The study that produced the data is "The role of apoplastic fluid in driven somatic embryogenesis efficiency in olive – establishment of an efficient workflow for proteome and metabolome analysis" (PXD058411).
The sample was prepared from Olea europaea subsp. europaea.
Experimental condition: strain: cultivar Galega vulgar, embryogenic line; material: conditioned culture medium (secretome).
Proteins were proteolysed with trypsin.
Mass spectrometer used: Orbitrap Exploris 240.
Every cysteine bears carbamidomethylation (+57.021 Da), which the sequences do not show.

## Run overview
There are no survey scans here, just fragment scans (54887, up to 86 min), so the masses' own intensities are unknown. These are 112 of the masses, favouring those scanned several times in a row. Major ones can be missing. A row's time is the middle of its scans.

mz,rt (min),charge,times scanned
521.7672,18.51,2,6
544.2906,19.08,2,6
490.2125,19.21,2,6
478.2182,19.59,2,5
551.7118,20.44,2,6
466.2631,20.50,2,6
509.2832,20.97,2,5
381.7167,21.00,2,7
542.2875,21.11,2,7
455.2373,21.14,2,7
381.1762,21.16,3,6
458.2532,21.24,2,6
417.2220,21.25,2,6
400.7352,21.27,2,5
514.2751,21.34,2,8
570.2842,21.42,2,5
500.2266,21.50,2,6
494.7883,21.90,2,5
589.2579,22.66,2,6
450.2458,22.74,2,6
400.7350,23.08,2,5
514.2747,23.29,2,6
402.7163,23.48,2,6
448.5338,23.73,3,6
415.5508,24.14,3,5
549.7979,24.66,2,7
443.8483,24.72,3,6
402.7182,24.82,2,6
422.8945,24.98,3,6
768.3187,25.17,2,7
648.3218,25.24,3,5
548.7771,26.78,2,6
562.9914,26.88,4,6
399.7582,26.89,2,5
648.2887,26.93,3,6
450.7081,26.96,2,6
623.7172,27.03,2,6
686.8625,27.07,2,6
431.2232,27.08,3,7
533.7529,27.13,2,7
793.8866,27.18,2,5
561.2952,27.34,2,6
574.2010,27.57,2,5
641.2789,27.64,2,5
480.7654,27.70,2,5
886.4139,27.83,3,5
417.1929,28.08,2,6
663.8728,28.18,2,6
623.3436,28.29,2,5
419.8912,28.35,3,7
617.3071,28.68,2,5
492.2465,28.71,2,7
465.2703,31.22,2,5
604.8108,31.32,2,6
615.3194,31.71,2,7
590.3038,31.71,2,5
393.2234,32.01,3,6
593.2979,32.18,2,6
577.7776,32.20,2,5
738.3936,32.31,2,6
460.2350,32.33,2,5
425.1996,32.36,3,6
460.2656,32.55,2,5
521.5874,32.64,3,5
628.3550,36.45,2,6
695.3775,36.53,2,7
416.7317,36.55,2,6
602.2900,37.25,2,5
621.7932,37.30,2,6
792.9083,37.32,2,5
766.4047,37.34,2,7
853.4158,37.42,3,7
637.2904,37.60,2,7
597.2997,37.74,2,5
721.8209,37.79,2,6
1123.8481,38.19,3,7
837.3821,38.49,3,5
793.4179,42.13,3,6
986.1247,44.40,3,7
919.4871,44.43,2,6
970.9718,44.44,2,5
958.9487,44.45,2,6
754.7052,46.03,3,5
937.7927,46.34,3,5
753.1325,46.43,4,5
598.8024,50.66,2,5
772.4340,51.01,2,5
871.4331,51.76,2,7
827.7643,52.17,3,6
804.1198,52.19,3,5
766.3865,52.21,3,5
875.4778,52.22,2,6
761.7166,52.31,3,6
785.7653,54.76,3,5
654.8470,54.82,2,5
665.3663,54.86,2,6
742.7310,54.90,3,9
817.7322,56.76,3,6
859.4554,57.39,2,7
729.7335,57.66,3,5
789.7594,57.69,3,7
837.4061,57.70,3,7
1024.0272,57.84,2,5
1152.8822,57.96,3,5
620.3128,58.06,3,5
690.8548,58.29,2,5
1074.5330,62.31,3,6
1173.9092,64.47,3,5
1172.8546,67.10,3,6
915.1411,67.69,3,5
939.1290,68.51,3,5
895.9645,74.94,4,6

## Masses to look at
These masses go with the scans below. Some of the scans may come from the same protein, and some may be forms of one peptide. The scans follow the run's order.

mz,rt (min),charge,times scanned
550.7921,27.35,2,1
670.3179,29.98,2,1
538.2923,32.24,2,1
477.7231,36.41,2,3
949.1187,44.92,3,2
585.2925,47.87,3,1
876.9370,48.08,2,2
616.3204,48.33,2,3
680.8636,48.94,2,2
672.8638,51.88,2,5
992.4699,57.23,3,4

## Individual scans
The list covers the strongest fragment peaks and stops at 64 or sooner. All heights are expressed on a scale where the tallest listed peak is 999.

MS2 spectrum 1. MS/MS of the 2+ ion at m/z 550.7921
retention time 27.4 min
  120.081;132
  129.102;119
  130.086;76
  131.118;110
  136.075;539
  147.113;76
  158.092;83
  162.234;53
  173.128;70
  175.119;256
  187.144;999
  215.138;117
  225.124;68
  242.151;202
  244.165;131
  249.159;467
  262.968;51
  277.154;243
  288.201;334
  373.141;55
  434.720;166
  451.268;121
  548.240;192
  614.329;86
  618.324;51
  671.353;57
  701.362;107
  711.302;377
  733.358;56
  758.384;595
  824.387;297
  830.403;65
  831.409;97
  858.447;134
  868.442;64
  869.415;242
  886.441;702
Call: TLQGSYYIR, 99%
From: Ricin B, lectin domain, Glycoside hydrolase (OLEA9_A045897, A0A8S0R3V0)
Peak identities:
  120.081;132 none
  129.102;119 none
  130.086;76 none
  131.118;110 none
  136.075;539 imm. Y
  147.113;76 none
  158.092;83 y(1)-NH3+
  162.234;53 none
  173.128;70 none
  175.119;256 y(1)+
  187.144;999 a(2)+
  215.138;117 b(2)+
  225.124;68 none
  242.151;202 internal LQ
  244.165;131 none
  249.159;467 internal YI-CO
  262.968;51 none
  277.154;243 internal YI
  288.201;334 y(2)+
  373.141;55 none
  434.720;166 y(7)-H2O++
  451.268;121 y(3)+
  548.240;192 none
  614.329;86 y(4)+
  618.324;51 none
  671.353;57 none
  701.362;107 y(5)+
  711.302;377 none
  733.358;56 none
  758.384;595 y(6)+
  824.387;297 none
  830.403;65 none
  831.409;97 none
  858.447;134 none
  868.442;64 none
  869.415;242 y(7)-NH3+
  886.441;702 y(7)+

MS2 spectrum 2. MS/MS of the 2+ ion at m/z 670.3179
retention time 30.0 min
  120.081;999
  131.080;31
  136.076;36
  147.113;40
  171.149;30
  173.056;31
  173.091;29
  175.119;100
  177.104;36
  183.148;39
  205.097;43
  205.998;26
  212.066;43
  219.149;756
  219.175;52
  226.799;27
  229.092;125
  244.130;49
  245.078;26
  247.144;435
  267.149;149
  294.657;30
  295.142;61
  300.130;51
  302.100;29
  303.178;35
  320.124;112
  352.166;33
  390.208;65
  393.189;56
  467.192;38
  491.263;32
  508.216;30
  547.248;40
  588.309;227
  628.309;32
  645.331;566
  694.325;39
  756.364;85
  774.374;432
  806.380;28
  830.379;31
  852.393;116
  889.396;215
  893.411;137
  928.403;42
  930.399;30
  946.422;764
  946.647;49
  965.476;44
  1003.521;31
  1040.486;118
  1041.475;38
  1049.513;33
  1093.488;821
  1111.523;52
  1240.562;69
Call: VFFGDEGPTSQR, 99%
From: Aspartic ase 1 (OLEA9_A000469, A0A8S0SQQ5)
Peak identities:
  120.081;999 imm. F
  131.080;31 none
  136.076;36 none
  147.113;40 none
  171.149;30 none
  173.056;31 internal GD
  173.091;29 none
  175.119;100 y(1)+
  177.104;36 internal FG-CO
  183.148;39 none
  205.097;43 internal FG
  205.998;26 none
  212.066;43 none
  219.149;756 a(2)+
  219.175;52 none
  226.799;27 none
  229.092;125 none
  244.130;49 none
  245.078;26 internal DE
  247.144;435 b(2)+
  267.149;149 internal FF-CO
  294.657;30 none
  295.142;61 internal FF
  300.130;51 none
  302.100;29 internal GDE
  303.178;35 y(2)+
  320.124;112 internal FGD
  352.166;33 internal FFG
  390.208;65 y(3)+
  393.189;56 none
  467.192;38 internal FFGD
  491.263;32 y(4)+
  508.216;30 none
  547.248;40 y(10)++
  588.309;227 y(5)+
  628.309;32 y(6)-NH3+
  645.331;566 y(6)+
  694.325;39 none
  756.364;85 y(7)-H2O+
  774.374;432 y(7)+
  806.380;28 none
  830.379;31 none
  852.393;116 none
  889.396;215 y(8)+
  893.411;137 none
  928.403;42 y(9)-H2O+
  930.399;30 none
  946.422;764 y(9)+
  946.647;49 none
  965.476;44 none
  1003.521;31 none
  1040.486;118 none
  1041.475;38 none
  1049.513;33 none
  1093.488;821 y(10)+
  1111.523;52 none
  1240.562;69 y(11)+

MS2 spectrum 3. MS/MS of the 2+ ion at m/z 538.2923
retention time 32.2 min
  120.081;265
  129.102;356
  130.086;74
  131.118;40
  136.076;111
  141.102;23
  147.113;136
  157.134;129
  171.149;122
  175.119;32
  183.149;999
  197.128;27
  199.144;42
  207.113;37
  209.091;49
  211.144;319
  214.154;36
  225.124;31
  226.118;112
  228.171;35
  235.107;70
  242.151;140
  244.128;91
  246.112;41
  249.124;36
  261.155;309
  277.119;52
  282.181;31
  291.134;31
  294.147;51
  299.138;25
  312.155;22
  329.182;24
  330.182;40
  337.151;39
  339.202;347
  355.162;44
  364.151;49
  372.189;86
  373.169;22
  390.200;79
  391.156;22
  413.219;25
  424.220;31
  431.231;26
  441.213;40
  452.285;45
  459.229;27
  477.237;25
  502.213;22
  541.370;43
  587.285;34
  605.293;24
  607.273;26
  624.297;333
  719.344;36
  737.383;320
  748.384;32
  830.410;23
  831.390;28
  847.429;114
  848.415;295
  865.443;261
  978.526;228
Call: PLQLSFENK, 99%
From: Ricin B, lectin domain, Glycoside hydrolase (OLEA9_A045897, A0A8S0R3V0)
Peak identities:
  120.081;265 imm. F
  129.102;356 y(1)-H2O+
  130.086;74 y(1)-NH3+
  131.118;40 none
  136.076;111 none
  141.102;23 none
  147.113;136 y(1)+
  157.134;129 none
  171.149;122 none
  175.119;32 none
  183.149;999 a(2)+
  197.128;27 none
  199.144;42 none
  207.113;37 internal SF-CO
  209.091;49 none
  211.144;319 b(2)+
  214.154;36 internal LQ-CO
  225.124;31 none
  226.118;112 none
  228.171;35 none
  235.107;70 internal SF
  242.151;140 internal LQ
  244.128;91 y(2)-NH3+
  246.112;41 none
  249.124;36 internal FE-CO
  261.155;309 y(2)+
  277.119;52 internal FE
  282.181;31 none
  291.134;31 none
  294.147;51 none
  299.138;25 none
  312.155;22 none
  329.182;24 internal QLS
  330.182;40 none
  337.151;39 none
  339.202;347 b(3)+
  355.162;44 none
  364.151;49 internal SFE
  372.189;86 y(3)-H2O+
  373.169;22 y(3)-NH3+
  390.200;79 y(3)+
  391.156;22 none
  413.219;25 none
  424.220;31 y(7)-H2O++
  431.231;26 none
  441.213;40 none
  452.285;45 b(4)+
  459.229;27 none
  477.237;25 internal LSFE
  502.213;22 none
  541.370;43 none
  587.285;34 none
  605.293;24 none
  607.273;26 y(5)-NH3+
  624.297;333 y(5)+
  719.344;36 none
  737.383;320 y(6)+
  748.384;32 none
  830.410;23 none
  831.390;28 none
  847.429;114 y(7)-H2O+
  848.415;295 y(7)-NH3+
  865.443;261 y(7)+
  978.526;228 y(8)+

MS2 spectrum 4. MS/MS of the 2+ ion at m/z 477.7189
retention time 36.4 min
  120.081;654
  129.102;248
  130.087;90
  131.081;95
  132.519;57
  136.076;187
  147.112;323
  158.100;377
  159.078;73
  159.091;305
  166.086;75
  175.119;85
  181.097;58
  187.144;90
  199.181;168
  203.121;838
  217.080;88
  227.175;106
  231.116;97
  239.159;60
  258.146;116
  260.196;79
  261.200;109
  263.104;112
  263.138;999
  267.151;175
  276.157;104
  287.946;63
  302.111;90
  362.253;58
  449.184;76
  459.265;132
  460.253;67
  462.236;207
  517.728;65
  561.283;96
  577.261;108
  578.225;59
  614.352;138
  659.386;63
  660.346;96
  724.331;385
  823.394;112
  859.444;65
Call: MVFDWEK, 90%
From: Aspartic ase 1 (OLEA9_A000469, A0A8S0SQQ5)
Peak identities:
  120.081;654 imm. F
  129.102;248 y(1)-H2O+
  130.087;90 y(1)-NH3+
  131.081;95 none
  132.519;57 none
  136.076;187 none
  147.112;323 y(1)+
  158.100;377 none
  159.078;73 none
  159.091;305 imm. W
  166.086;75 none
  175.119;85 none
  181.097;58 none
  187.144;90 none
  199.181;168 none
  203.121;838 a(2)+
  217.080;88 none
  227.175;106 none
  231.116;97 b(2)+
  239.159;60 none
  258.146;116 y(2)-H2O+
  260.196;79 none
  261.200;109 none
  263.104;112 internal FD
  263.138;999 none
  267.151;175 none
  276.157;104 y(2)+
  287.946;63 none
  302.111;90 internal DW
  362.253;58 none
  449.184;76 internal FDW
  459.265;132 none
  460.253;67 none
  462.236;207 y(3)+
  517.728;65 none
  561.283;96 none
  577.261;108 y(4)+
  578.225;59 internal FDWE
  614.352;138 none
  659.386;63 none
  660.346;96 none
  724.331;385 y(5)+
  823.394;112 y(6)+
  859.444;65 none

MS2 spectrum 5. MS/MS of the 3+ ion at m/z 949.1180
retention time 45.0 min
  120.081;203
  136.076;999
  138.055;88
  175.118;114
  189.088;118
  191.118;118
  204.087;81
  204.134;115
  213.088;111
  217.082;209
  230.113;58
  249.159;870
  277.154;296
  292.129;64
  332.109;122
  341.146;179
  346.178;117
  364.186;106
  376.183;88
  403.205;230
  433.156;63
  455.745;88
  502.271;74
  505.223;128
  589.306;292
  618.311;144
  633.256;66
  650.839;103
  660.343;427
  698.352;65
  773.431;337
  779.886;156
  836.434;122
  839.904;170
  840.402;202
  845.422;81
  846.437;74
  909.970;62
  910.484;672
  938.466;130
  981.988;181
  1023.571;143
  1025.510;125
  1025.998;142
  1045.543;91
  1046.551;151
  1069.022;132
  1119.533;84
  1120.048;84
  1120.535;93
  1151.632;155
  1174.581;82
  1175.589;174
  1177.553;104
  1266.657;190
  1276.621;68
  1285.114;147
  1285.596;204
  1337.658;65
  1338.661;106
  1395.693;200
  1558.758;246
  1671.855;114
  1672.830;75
Call: YLSEDTSSSGFLYEDQIHLASVGGNR, 99%
From: Aspartic ase 1 (OLEA9_A000469, A0A8S0SQQ5)
Peak identities:
  120.081;203 imm. F
  136.076;999 imm. Y
  138.055;88 none
  175.118;114 y(1)+
  189.088;118 internal TS
  191.118;118 none
  204.087;81 none
  204.134;115 none
  213.088;111 none
  217.082;209 internal SE
  230.113;58 none
  249.159;870 a(2)+
  277.154;296 b(2)+
  292.129;64 internal SGF
  332.109;122 internal SED
  341.146;179 none
  346.178;117 y(3)+
  364.186;106 b(3)+
  376.183;88 none
  403.205;230 y(4)+
  433.156;63 internal SEDT
  455.745;88 y(9)++
  502.271;74 y(5)+
  505.223;128 none
  589.306;292 y(6)+
  618.311;144 none
  633.256;66 none
  650.839;103 none
  660.343;427 y(7)+
  698.352;65 y(13)++
  773.431;337 y(8)+
  779.886;156 y(14)++
  836.434;122 y(15)++
  839.904;170 none
  840.402;202 none
  845.422;81 none
  846.437;74 none
  909.970;62 y(16)++
  910.484;672 y(9)+
  938.466;130 y(17)++
  981.988;181 y(18)++
  1023.571;143 y(10)+
  1025.510;125 y(19)++
  1025.998;142 none
  1045.543;91 none
  1046.551;151 none
  1069.022;132 y(20)++
  1119.533;84 y(21)++
  1120.048;84 none
  1120.535;93 none
  1151.632;155 y(11)+
  1174.581;82 none
  1175.589;174 none
  1177.553;104 none
  1266.657;190 y(12)+
  1276.621;68 none
  1285.114;147 y(24)++
  1285.596;204 none
  1337.658;65 none
  1338.661;106 none
  1395.693;200 y(13)+
  1558.758;246 y(14)+
  1671.855;114 y(15)+
  1672.830;75 none
Likely also present: AFPDQYESIQVLEGDGK/2 at m/z 948.45, with 204.134 y(2)+, 376.183 y(4)+, 505.223 y(5)+, 618.311 y(6)+, 1337.658 y(12)+

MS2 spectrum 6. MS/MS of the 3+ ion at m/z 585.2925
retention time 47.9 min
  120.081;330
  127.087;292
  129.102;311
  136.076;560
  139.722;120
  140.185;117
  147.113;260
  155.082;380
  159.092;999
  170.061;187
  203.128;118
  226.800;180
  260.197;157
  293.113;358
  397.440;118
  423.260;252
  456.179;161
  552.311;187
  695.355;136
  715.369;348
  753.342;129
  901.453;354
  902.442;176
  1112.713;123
Call: GPLQNENVWYEYIK via the M+1 peak, 95%
From: Ricin B, lectin domain, Glycoside hydrolase (OLEA9_A045897, A0A8S0R3V0)
Peak identities:
  120.081;330 none
  127.087;292 a(2)+
  129.102;311 y(1)-H2O+
  136.076;560 imm. Y
  139.722;120 none
  140.185;117 none
  147.113;260 y(1)+
  155.082;380 b(2)+
  159.092;999 imm. W
  170.061;187 none
  203.128;118 none
  226.800;180 none
  260.197;157 y(2)+
  293.113;358 internal YE
  397.440;118 none
  423.260;252 y(3)+
  456.179;161 internal YEY
  552.311;187 y(4)+
  695.355;136 none
  715.369;348 y(5)+
  753.342;129 b(7)+
  901.453;354 y(6)+
  902.442;176 none
  1112.713;123 none

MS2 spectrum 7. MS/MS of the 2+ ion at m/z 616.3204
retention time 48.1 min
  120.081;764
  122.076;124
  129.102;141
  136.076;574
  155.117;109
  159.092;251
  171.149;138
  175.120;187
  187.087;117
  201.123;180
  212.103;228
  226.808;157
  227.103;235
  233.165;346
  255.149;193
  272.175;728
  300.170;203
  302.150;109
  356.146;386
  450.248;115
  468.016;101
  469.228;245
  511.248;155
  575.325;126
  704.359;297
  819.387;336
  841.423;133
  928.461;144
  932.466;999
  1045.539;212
Call: WIIDELTGER, 99%
From: Ricin B, lectin domain, Glycoside hydrolase (OLEA9_A045897, A0A8S0R3V0)
Peak identities:
  120.081;764 none
  122.076;124 none
  129.102;141 none
  136.076;574 none
  155.117;109 none
  159.092;251 imm. W
  171.149;138 none
  175.120;187 y(1)+
  187.087;117 none
  201.123;180 none
  212.103;228 none
  226.808;157 none
  227.103;235 none
  233.165;346 none
  255.149;193 none
  272.175;728 a(2)+
  300.170;203 b(2)+
  302.150;109 none
  356.146;386 none
  450.248;115 none
  468.016;101 none
  469.228;245 none
  511.248;155 none
  575.325;126 y(5)+
  704.359;297 y(6)+
  819.387;336 y(7)+
  841.423;133 none
  928.461;144 b(8)+
  932.466;999 y(8)+
  1045.539;212 y(9)+

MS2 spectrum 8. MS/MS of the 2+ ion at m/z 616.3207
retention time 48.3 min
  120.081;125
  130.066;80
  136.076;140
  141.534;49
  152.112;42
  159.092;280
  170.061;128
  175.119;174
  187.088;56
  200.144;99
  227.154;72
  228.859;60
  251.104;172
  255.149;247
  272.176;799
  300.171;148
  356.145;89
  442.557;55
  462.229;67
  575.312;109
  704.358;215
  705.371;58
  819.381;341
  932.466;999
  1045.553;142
Same precursor as scan 7 and at about the same time. Recurring here: scan 7's b(2)+, y(1)+, y(5)+, y(6)+, y(7)+, y(8)+ and y(9)+.
Call: WIIDELTGER, 99%
From: Ricin B, lectin domain, Glycoside hydrolase (OLEA9_A045897, A0A8S0R3V0)
Peak identities:
  120.081;125 none
  130.066;80 none
  136.076;140 none
  141.534;49 none
  152.112;42 none
  159.092;280 imm. W
  170.061;128 none
  175.119;174 y(1)+
  187.088;56 none
  200.144;99 none
  227.154;72 none
  228.859;60 none
  251.104;172 none
  255.149;247 none
  272.176;799 a(2)+
  300.171;148 b(2)+
  356.145;89 none
  442.557;55 none
  462.229;67 y(4)+
  575.312;109 y(5)+
  704.358;215 y(6)+
  705.371;58 none
  819.381;341 y(7)+
  932.466;999 y(8)+
  1045.553;142 y(9)+

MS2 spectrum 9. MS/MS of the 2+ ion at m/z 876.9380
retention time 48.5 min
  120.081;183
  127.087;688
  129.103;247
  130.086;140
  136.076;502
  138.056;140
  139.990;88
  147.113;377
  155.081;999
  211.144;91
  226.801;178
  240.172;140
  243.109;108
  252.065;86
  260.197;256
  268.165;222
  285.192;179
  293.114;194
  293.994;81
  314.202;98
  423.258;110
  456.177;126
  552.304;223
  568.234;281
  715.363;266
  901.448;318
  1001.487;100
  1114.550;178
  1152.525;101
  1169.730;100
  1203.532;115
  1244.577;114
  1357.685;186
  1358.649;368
Call: GPLQNENVWYEYIK, 99%
From: Ricin B, lectin domain, Glycoside hydrolase (OLEA9_A045897, A0A8S0R3V0)
Peak identities:
  120.081;183 none
  127.087;688 a(2)+
  129.103;247 y(1)-H2O+
  130.086;140 y(1)-NH3+
  136.076;502 imm. Y
  138.056;140 none
  139.990;88 none
  147.113;377 y(1)+
  155.081;999 b(2)+
  211.144;91 internal PL
  226.801;178 none
  240.172;140 a(3)+
  243.109;108 internal QN
  252.065;86 none
  260.197;256 y(2)+
  268.165;222 b(3)+
  285.192;179 none
  293.114;194 internal YE
  293.994;81 none
  314.202;98 none
  423.258;110 y(3)+
  456.177;126 internal YEY
  552.304;223 y(4)+
  568.234;281 none
  715.363;266 y(5)+
  901.448;318 y(6)+
  1001.487;100 none
  1114.550;178 y(8)+
  1152.525;101 none
  1169.730;100 none
  1203.532;115 none
  1244.577;114 none
  1357.685;186 none
  1358.649;368 none

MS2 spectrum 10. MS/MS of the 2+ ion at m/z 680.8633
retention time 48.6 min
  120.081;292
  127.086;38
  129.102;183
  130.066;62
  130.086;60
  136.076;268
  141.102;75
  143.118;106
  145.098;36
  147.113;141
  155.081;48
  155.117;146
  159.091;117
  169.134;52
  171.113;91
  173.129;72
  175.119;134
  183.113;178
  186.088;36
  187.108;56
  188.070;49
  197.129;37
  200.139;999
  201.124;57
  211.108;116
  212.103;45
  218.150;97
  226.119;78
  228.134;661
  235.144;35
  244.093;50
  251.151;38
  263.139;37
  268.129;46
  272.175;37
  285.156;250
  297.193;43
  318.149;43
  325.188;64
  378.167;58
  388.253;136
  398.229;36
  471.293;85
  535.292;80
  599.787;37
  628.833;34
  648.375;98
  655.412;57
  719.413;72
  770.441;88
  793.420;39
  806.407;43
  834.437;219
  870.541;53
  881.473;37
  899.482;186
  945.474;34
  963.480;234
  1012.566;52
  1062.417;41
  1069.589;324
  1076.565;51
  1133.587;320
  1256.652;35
Call: NLGLEDALM[+15.9949]GIAK, 99%
From: Ricin B, lectin domain, Glycoside hydrolase (OLEA9_A045897, A0A8S0R3V0)
Peak identities:
  120.081;292 none
  127.086;38 none
  129.102;183 y(1)-H2O+
  130.066;62 none
  130.086;60 y(1)-NH3+
  136.076;268 none
  141.102;75 none
  143.118;106 internal LG-CO
  145.098;36 none
  147.113;141 y(1)+
  155.081;48 none
  155.117;146 none
  159.091;117 none
  169.134;52 none
  171.113;91 internal LG
  173.129;72 none
  175.119;134 none
  183.113;178 none
  186.088;36 none
  187.108;56 none
  188.070;49 none
  197.129;37 none
  200.139;999 a(2)+
  201.124;57 y(2)-NH3+
  211.108;116 b(2)-NH3+
  212.103;45 none
  218.150;97 y(2)+
  226.119;78 none
  228.134;661 b(2)+
  235.144;35 none
  244.093;50 none
  251.151;38 none
  263.139;37 none
  268.129;46 b(3)-NH3+
  272.175;37 none
  285.156;250 b(3)+
  297.193;43 none
  318.149;43 internal LM[+15.9949]G
  325.188;64 none
  378.167;58 none
  388.253;136 y(4)+
  398.229;36 none
  471.293;85 y(5)-CH4SO+
  535.292;80 y(5)+
  599.787;37 none
  628.833;34 none
  648.375;98 y(6)+
  655.412;57 y(7)-CH4SO+
  719.413;72 y(7)+
  770.441;88 y(8)-CH4SO+
  793.420;39 none
  806.407;43 none
  834.437;219 y(8)+
  870.541;53 none
  881.473;37 none
  899.482;186 y(9)-CH4SO+
  945.474;34 y(9)-H2O+
  963.480;234 y(9)+
  1012.566;52 y(10)-CH4SO+
  1062.417;41 none
  1069.589;324 y(11)-CH4SO+
  1076.565;51 y(10)+
  1133.587;320 y(11)+
  1256.652;35 none

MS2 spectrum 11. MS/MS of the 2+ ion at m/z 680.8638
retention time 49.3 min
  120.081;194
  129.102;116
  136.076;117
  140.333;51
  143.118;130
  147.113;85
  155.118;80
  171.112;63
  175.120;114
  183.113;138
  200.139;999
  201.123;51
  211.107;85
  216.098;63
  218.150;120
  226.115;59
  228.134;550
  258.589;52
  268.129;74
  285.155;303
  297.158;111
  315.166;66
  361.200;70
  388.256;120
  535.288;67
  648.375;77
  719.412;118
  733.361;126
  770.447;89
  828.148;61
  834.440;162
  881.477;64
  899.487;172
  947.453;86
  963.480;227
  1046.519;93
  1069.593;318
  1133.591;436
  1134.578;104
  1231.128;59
Same precursor as scan 10. Shared peaks include that scan's y(2)+, y(4)+, y(5)+, y(6)+, y(7)+, y(8)+, y(9)+ and y(11)+.
Call: NLGLEDALM[+15.9949]GIAK, 99%
From: Ricin B, lectin domain, Glycoside hydrolase (OLEA9_A045897, A0A8S0R3V0)
Peak identities:
  120.081;194 none
  129.102;116 y(1)-H2O+
  136.076;117 none
  140.333;51 none
  143.118;130 internal LG-CO
  147.113;85 y(1)+
  155.118;80 none
  171.112;63 internal LG
  175.120;114 none
  183.113;138 none
  200.139;999 a(2)+
  201.123;51 y(2)-NH3+
  211.107;85 b(2)-NH3+
  216.098;63 none
  218.150;120 y(2)+
  226.115;59 none
  228.134;550 b(2)+
  258.589;52 none
  268.129;74 b(3)-NH3+
  285.155;303 b(3)+
  297.158;111 none
  315.166;66 none
  361.200;70 none
  388.256;120 y(4)+
  535.288;67 y(5)+
  648.375;77 y(6)+
  719.412;118 y(7)+
  733.361;126 none
  770.447;89 none
  828.148;61 none
  834.440;162 y(8)+
  881.477;64 none
  899.487;172 y(9)-CH4SO+
  947.453;86 none
  963.480;227 y(9)+
  1046.519;93 none
  1069.593;318 y(11)-CH4SO+
  1133.591;436 y(11)+
  1134.578;104 none
  1231.128;59 none

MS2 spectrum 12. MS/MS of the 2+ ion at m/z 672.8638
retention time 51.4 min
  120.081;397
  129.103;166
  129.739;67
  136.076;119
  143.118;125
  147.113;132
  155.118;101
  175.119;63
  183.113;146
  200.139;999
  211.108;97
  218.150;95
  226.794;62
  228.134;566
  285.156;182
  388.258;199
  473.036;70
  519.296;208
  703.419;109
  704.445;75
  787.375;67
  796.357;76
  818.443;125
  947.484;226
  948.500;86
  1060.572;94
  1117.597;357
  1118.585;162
Relative to scan 10, the neutral mass is about 16.00 Da lighter. Shared peaks include that scan's b(2)+, b(3)+, y(1)+, y(2)+ and y(4)+. Moved by the same mass: scan 10's y(5)+ to 519.296, y(7)+ to 703.419, y(8)+ to 818.443, y(9)+ to 947.484, y(10)+ to 1060.572.
Call: NLGLEDALMGIAK, 99%
From: Ricin B, lectin domain, Glycoside hydrolase (OLEA9_A045897, A0A8S0R3V0)
Peak identities:
  120.081;397 none
  129.103;166 y(1)-H2O+
  129.739;67 none
  136.076;119 none
  143.118;125 none
  147.113;132 y(1)+
  155.118;101 none
  175.119;63 none
  183.113;146 none
  200.139;999 a(2)+
  211.108;97 b(2)-NH3+
  218.150;95 y(2)+
  226.794;62 none
  228.134;566 b(2)+
  285.156;182 b(3)+
  388.258;199 y(4)+
  473.036;70 none
  519.296;208 y(5)+
  703.419;109 y(7)+
  704.445;75 none
  787.375;67 none
  796.357;76 none
  818.443;125 y(8)+
  947.484;226 y(9)+
  948.500;86 none
  1060.572;94 y(10)+
  1117.597;357 y(11)+
  1118.585;162 none

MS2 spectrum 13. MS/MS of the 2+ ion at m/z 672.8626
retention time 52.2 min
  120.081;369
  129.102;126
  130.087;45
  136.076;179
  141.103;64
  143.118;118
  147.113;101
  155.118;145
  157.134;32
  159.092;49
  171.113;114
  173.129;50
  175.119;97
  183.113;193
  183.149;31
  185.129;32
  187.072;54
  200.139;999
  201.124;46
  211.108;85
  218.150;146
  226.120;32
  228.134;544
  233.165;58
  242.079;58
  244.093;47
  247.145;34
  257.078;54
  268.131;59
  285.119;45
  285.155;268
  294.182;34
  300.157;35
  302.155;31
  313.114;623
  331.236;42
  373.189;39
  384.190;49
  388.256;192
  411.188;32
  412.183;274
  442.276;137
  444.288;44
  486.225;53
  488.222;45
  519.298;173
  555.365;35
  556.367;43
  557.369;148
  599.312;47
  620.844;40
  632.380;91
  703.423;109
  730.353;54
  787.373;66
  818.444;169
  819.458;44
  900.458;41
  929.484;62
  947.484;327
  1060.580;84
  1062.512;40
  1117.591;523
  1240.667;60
The same precursor as scan 12. The peaks in common include that scan's y(2)+, y(4)+, y(5)+, y(7)+, y(8)+, y(9)+, y(10)+ and y(11)+.
Call: NLGLEDALMGIAK, 99%
From: Ricin B, lectin domain, Glycoside hydrolase (OLEA9_A045897, A0A8S0R3V0)
Peak identities:
  120.081;369 none
  129.102;126 y(1)-H2O+
  130.087;45 y(1)-NH3+
  136.076;179 none
  141.103;64 none
  143.118;118 internal LG-CO
  147.113;101 y(1)+
  155.118;145 none
  157.134;32 internal AL-CO
  159.092;49 none
  171.113;114 internal LG
  173.129;50 none
  175.119;97 none
  183.113;193 none
  183.149;31 none
  185.129;32 internal AL
  187.072;54 internal DA
  200.139;999 a(2)+
  201.124;46 y(2)-NH3+
  211.108;85 b(2)-NH3+
  218.150;146 y(2)+
  226.120;32 none
  228.134;544 b(2)+
  233.165;58 none
  242.079;58 none
  244.093;47 none
  247.145;34 none
  257.078;54 none
  268.131;59 b(3)-NH3+
  285.119;45 none
  285.155;268 b(3)+
  294.182;34 none
  300.157;35 internal GLE
  302.155;31 internal LMG
  313.114;623 none
  331.236;42 y(3)+
  373.189;39 internal ALMG
  384.190;49 none
  388.256;192 y(4)+
  411.188;32 none
  412.183;274 none
  442.276;137 none
  444.288;44 none
  486.225;53 none
  488.222;45 none
  519.298;173 y(5)+
  555.365;35 none
  556.367;43 none
  557.369;148 none
  599.312;47 none
  620.844;40 none
  632.380;91 y(6)+
  703.423;109 y(7)+
  730.353;54 none
  787.373;66 none
  818.444;169 y(8)+
  819.458;44 none
  900.458;41 none
  929.484;62 y(9)-H2O+
  947.484;327 y(9)+
  1060.580;84 y(10)+
  1062.512;40 none
  1117.591;523 y(11)+
  1240.667;60 none

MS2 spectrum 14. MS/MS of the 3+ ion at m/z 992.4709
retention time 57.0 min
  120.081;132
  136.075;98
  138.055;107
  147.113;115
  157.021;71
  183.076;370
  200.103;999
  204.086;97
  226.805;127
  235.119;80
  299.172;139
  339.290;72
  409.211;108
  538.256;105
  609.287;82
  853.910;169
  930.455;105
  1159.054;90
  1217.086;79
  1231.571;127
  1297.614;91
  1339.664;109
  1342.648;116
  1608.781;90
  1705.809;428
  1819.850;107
Call: AQVDTGSSFTYLPHETYEQVLAEFDK, 90%
From: Aspartic ase 1 (OLEA9_A000469, A0A8S0SQQ5)
Peak identities:
  120.081;132 imm. F
  136.075;98 imm. Y
  138.055;107 none
  147.113;115 y(1)+
  157.021;71 none
  183.076;370 b(2)-NH3+
  200.103;999 b(2)+
  204.086;97 none
  226.805;127 none
  235.119;80 internal PH
  299.172;139 b(3)+
  339.290;72 none
  409.211;108 y(3)+
  538.256;105 y(4)+
  609.287;82 y(5)+
  853.910;169 none
  930.455;105 none
  1159.054;90 y(19)++
  1217.086;79 none
  1231.571;127 none
  1297.614;91 none
  1339.664;109 none
  1342.648;116 y(11)+
  1608.781;90 none
  1705.809;428 y(14)+
  1819.850;107 none

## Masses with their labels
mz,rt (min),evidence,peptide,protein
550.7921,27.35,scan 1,TLQGSYYIR,"Ricin B, lectin domain, Glycoside hydrolase (A0A8S0R3V0)"
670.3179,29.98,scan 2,VFFGDEGPTSQR,Aspartic ase 1 (A0A8S0SQQ5)
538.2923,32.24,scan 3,PLQLSFENK,"Ricin B, lectin domain, Glycoside hydrolase (A0A8S0R3V0)"
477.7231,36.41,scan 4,MVFDWEK,Aspartic ase 1 (A0A8S0SQQ5)
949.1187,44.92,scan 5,YLSEDTSSSGFLYEDQIHLASVGGNR,Aspartic ase 1 (A0A8S0SQQ5)
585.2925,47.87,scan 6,GPLQNENVWYEYIK via the M+1 peak,"Ricin B, lectin domain, Glycoside hydrolase (A0A8S0R3V0)"
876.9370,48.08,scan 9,GPLQNENVWYEYIK,"Ricin B, lectin domain, Glycoside hydrolase (A0A8S0R3V0)"
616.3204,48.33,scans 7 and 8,WIIDELTGER,"Ricin B, lectin domain, Glycoside hydrolase (A0A8S0R3V0)"
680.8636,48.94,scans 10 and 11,NLGLEDALM[+15.9949]GIAK,"Ricin B, lectin domain, Glycoside hydrolase (A0A8S0R3V0)"
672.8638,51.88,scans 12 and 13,NLGLEDALMGIAK,"Ricin B, lectin domain, Glycoside hydrolase (A0A8S0R3V0)"
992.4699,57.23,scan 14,AQVDTGSSFTYLPHETYEQVLAEFDK,Aspartic ase 1 (A0A8S0SQQ5)

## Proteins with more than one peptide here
- Scans 1, 3, 6, 7, 8, 9, 10, 11, 12 and 13: 5 peptides of Ricin B, lectin domain, Glycoside hydrolase (OLEA9_A045897, A0A8S0R3V0). These scans cover residues 30-39, 102-114, 202-215, 248-256 and 344-352 of its 529 residues.
- Scans 2, 4, 5 and 14: 4 peptides of Aspartic ase 1 (OLEA9_A000469, A0A8S0SQQ5). These scans cover residues 200-225, 291-302, 337-362 and 445-451 of its 537 residues.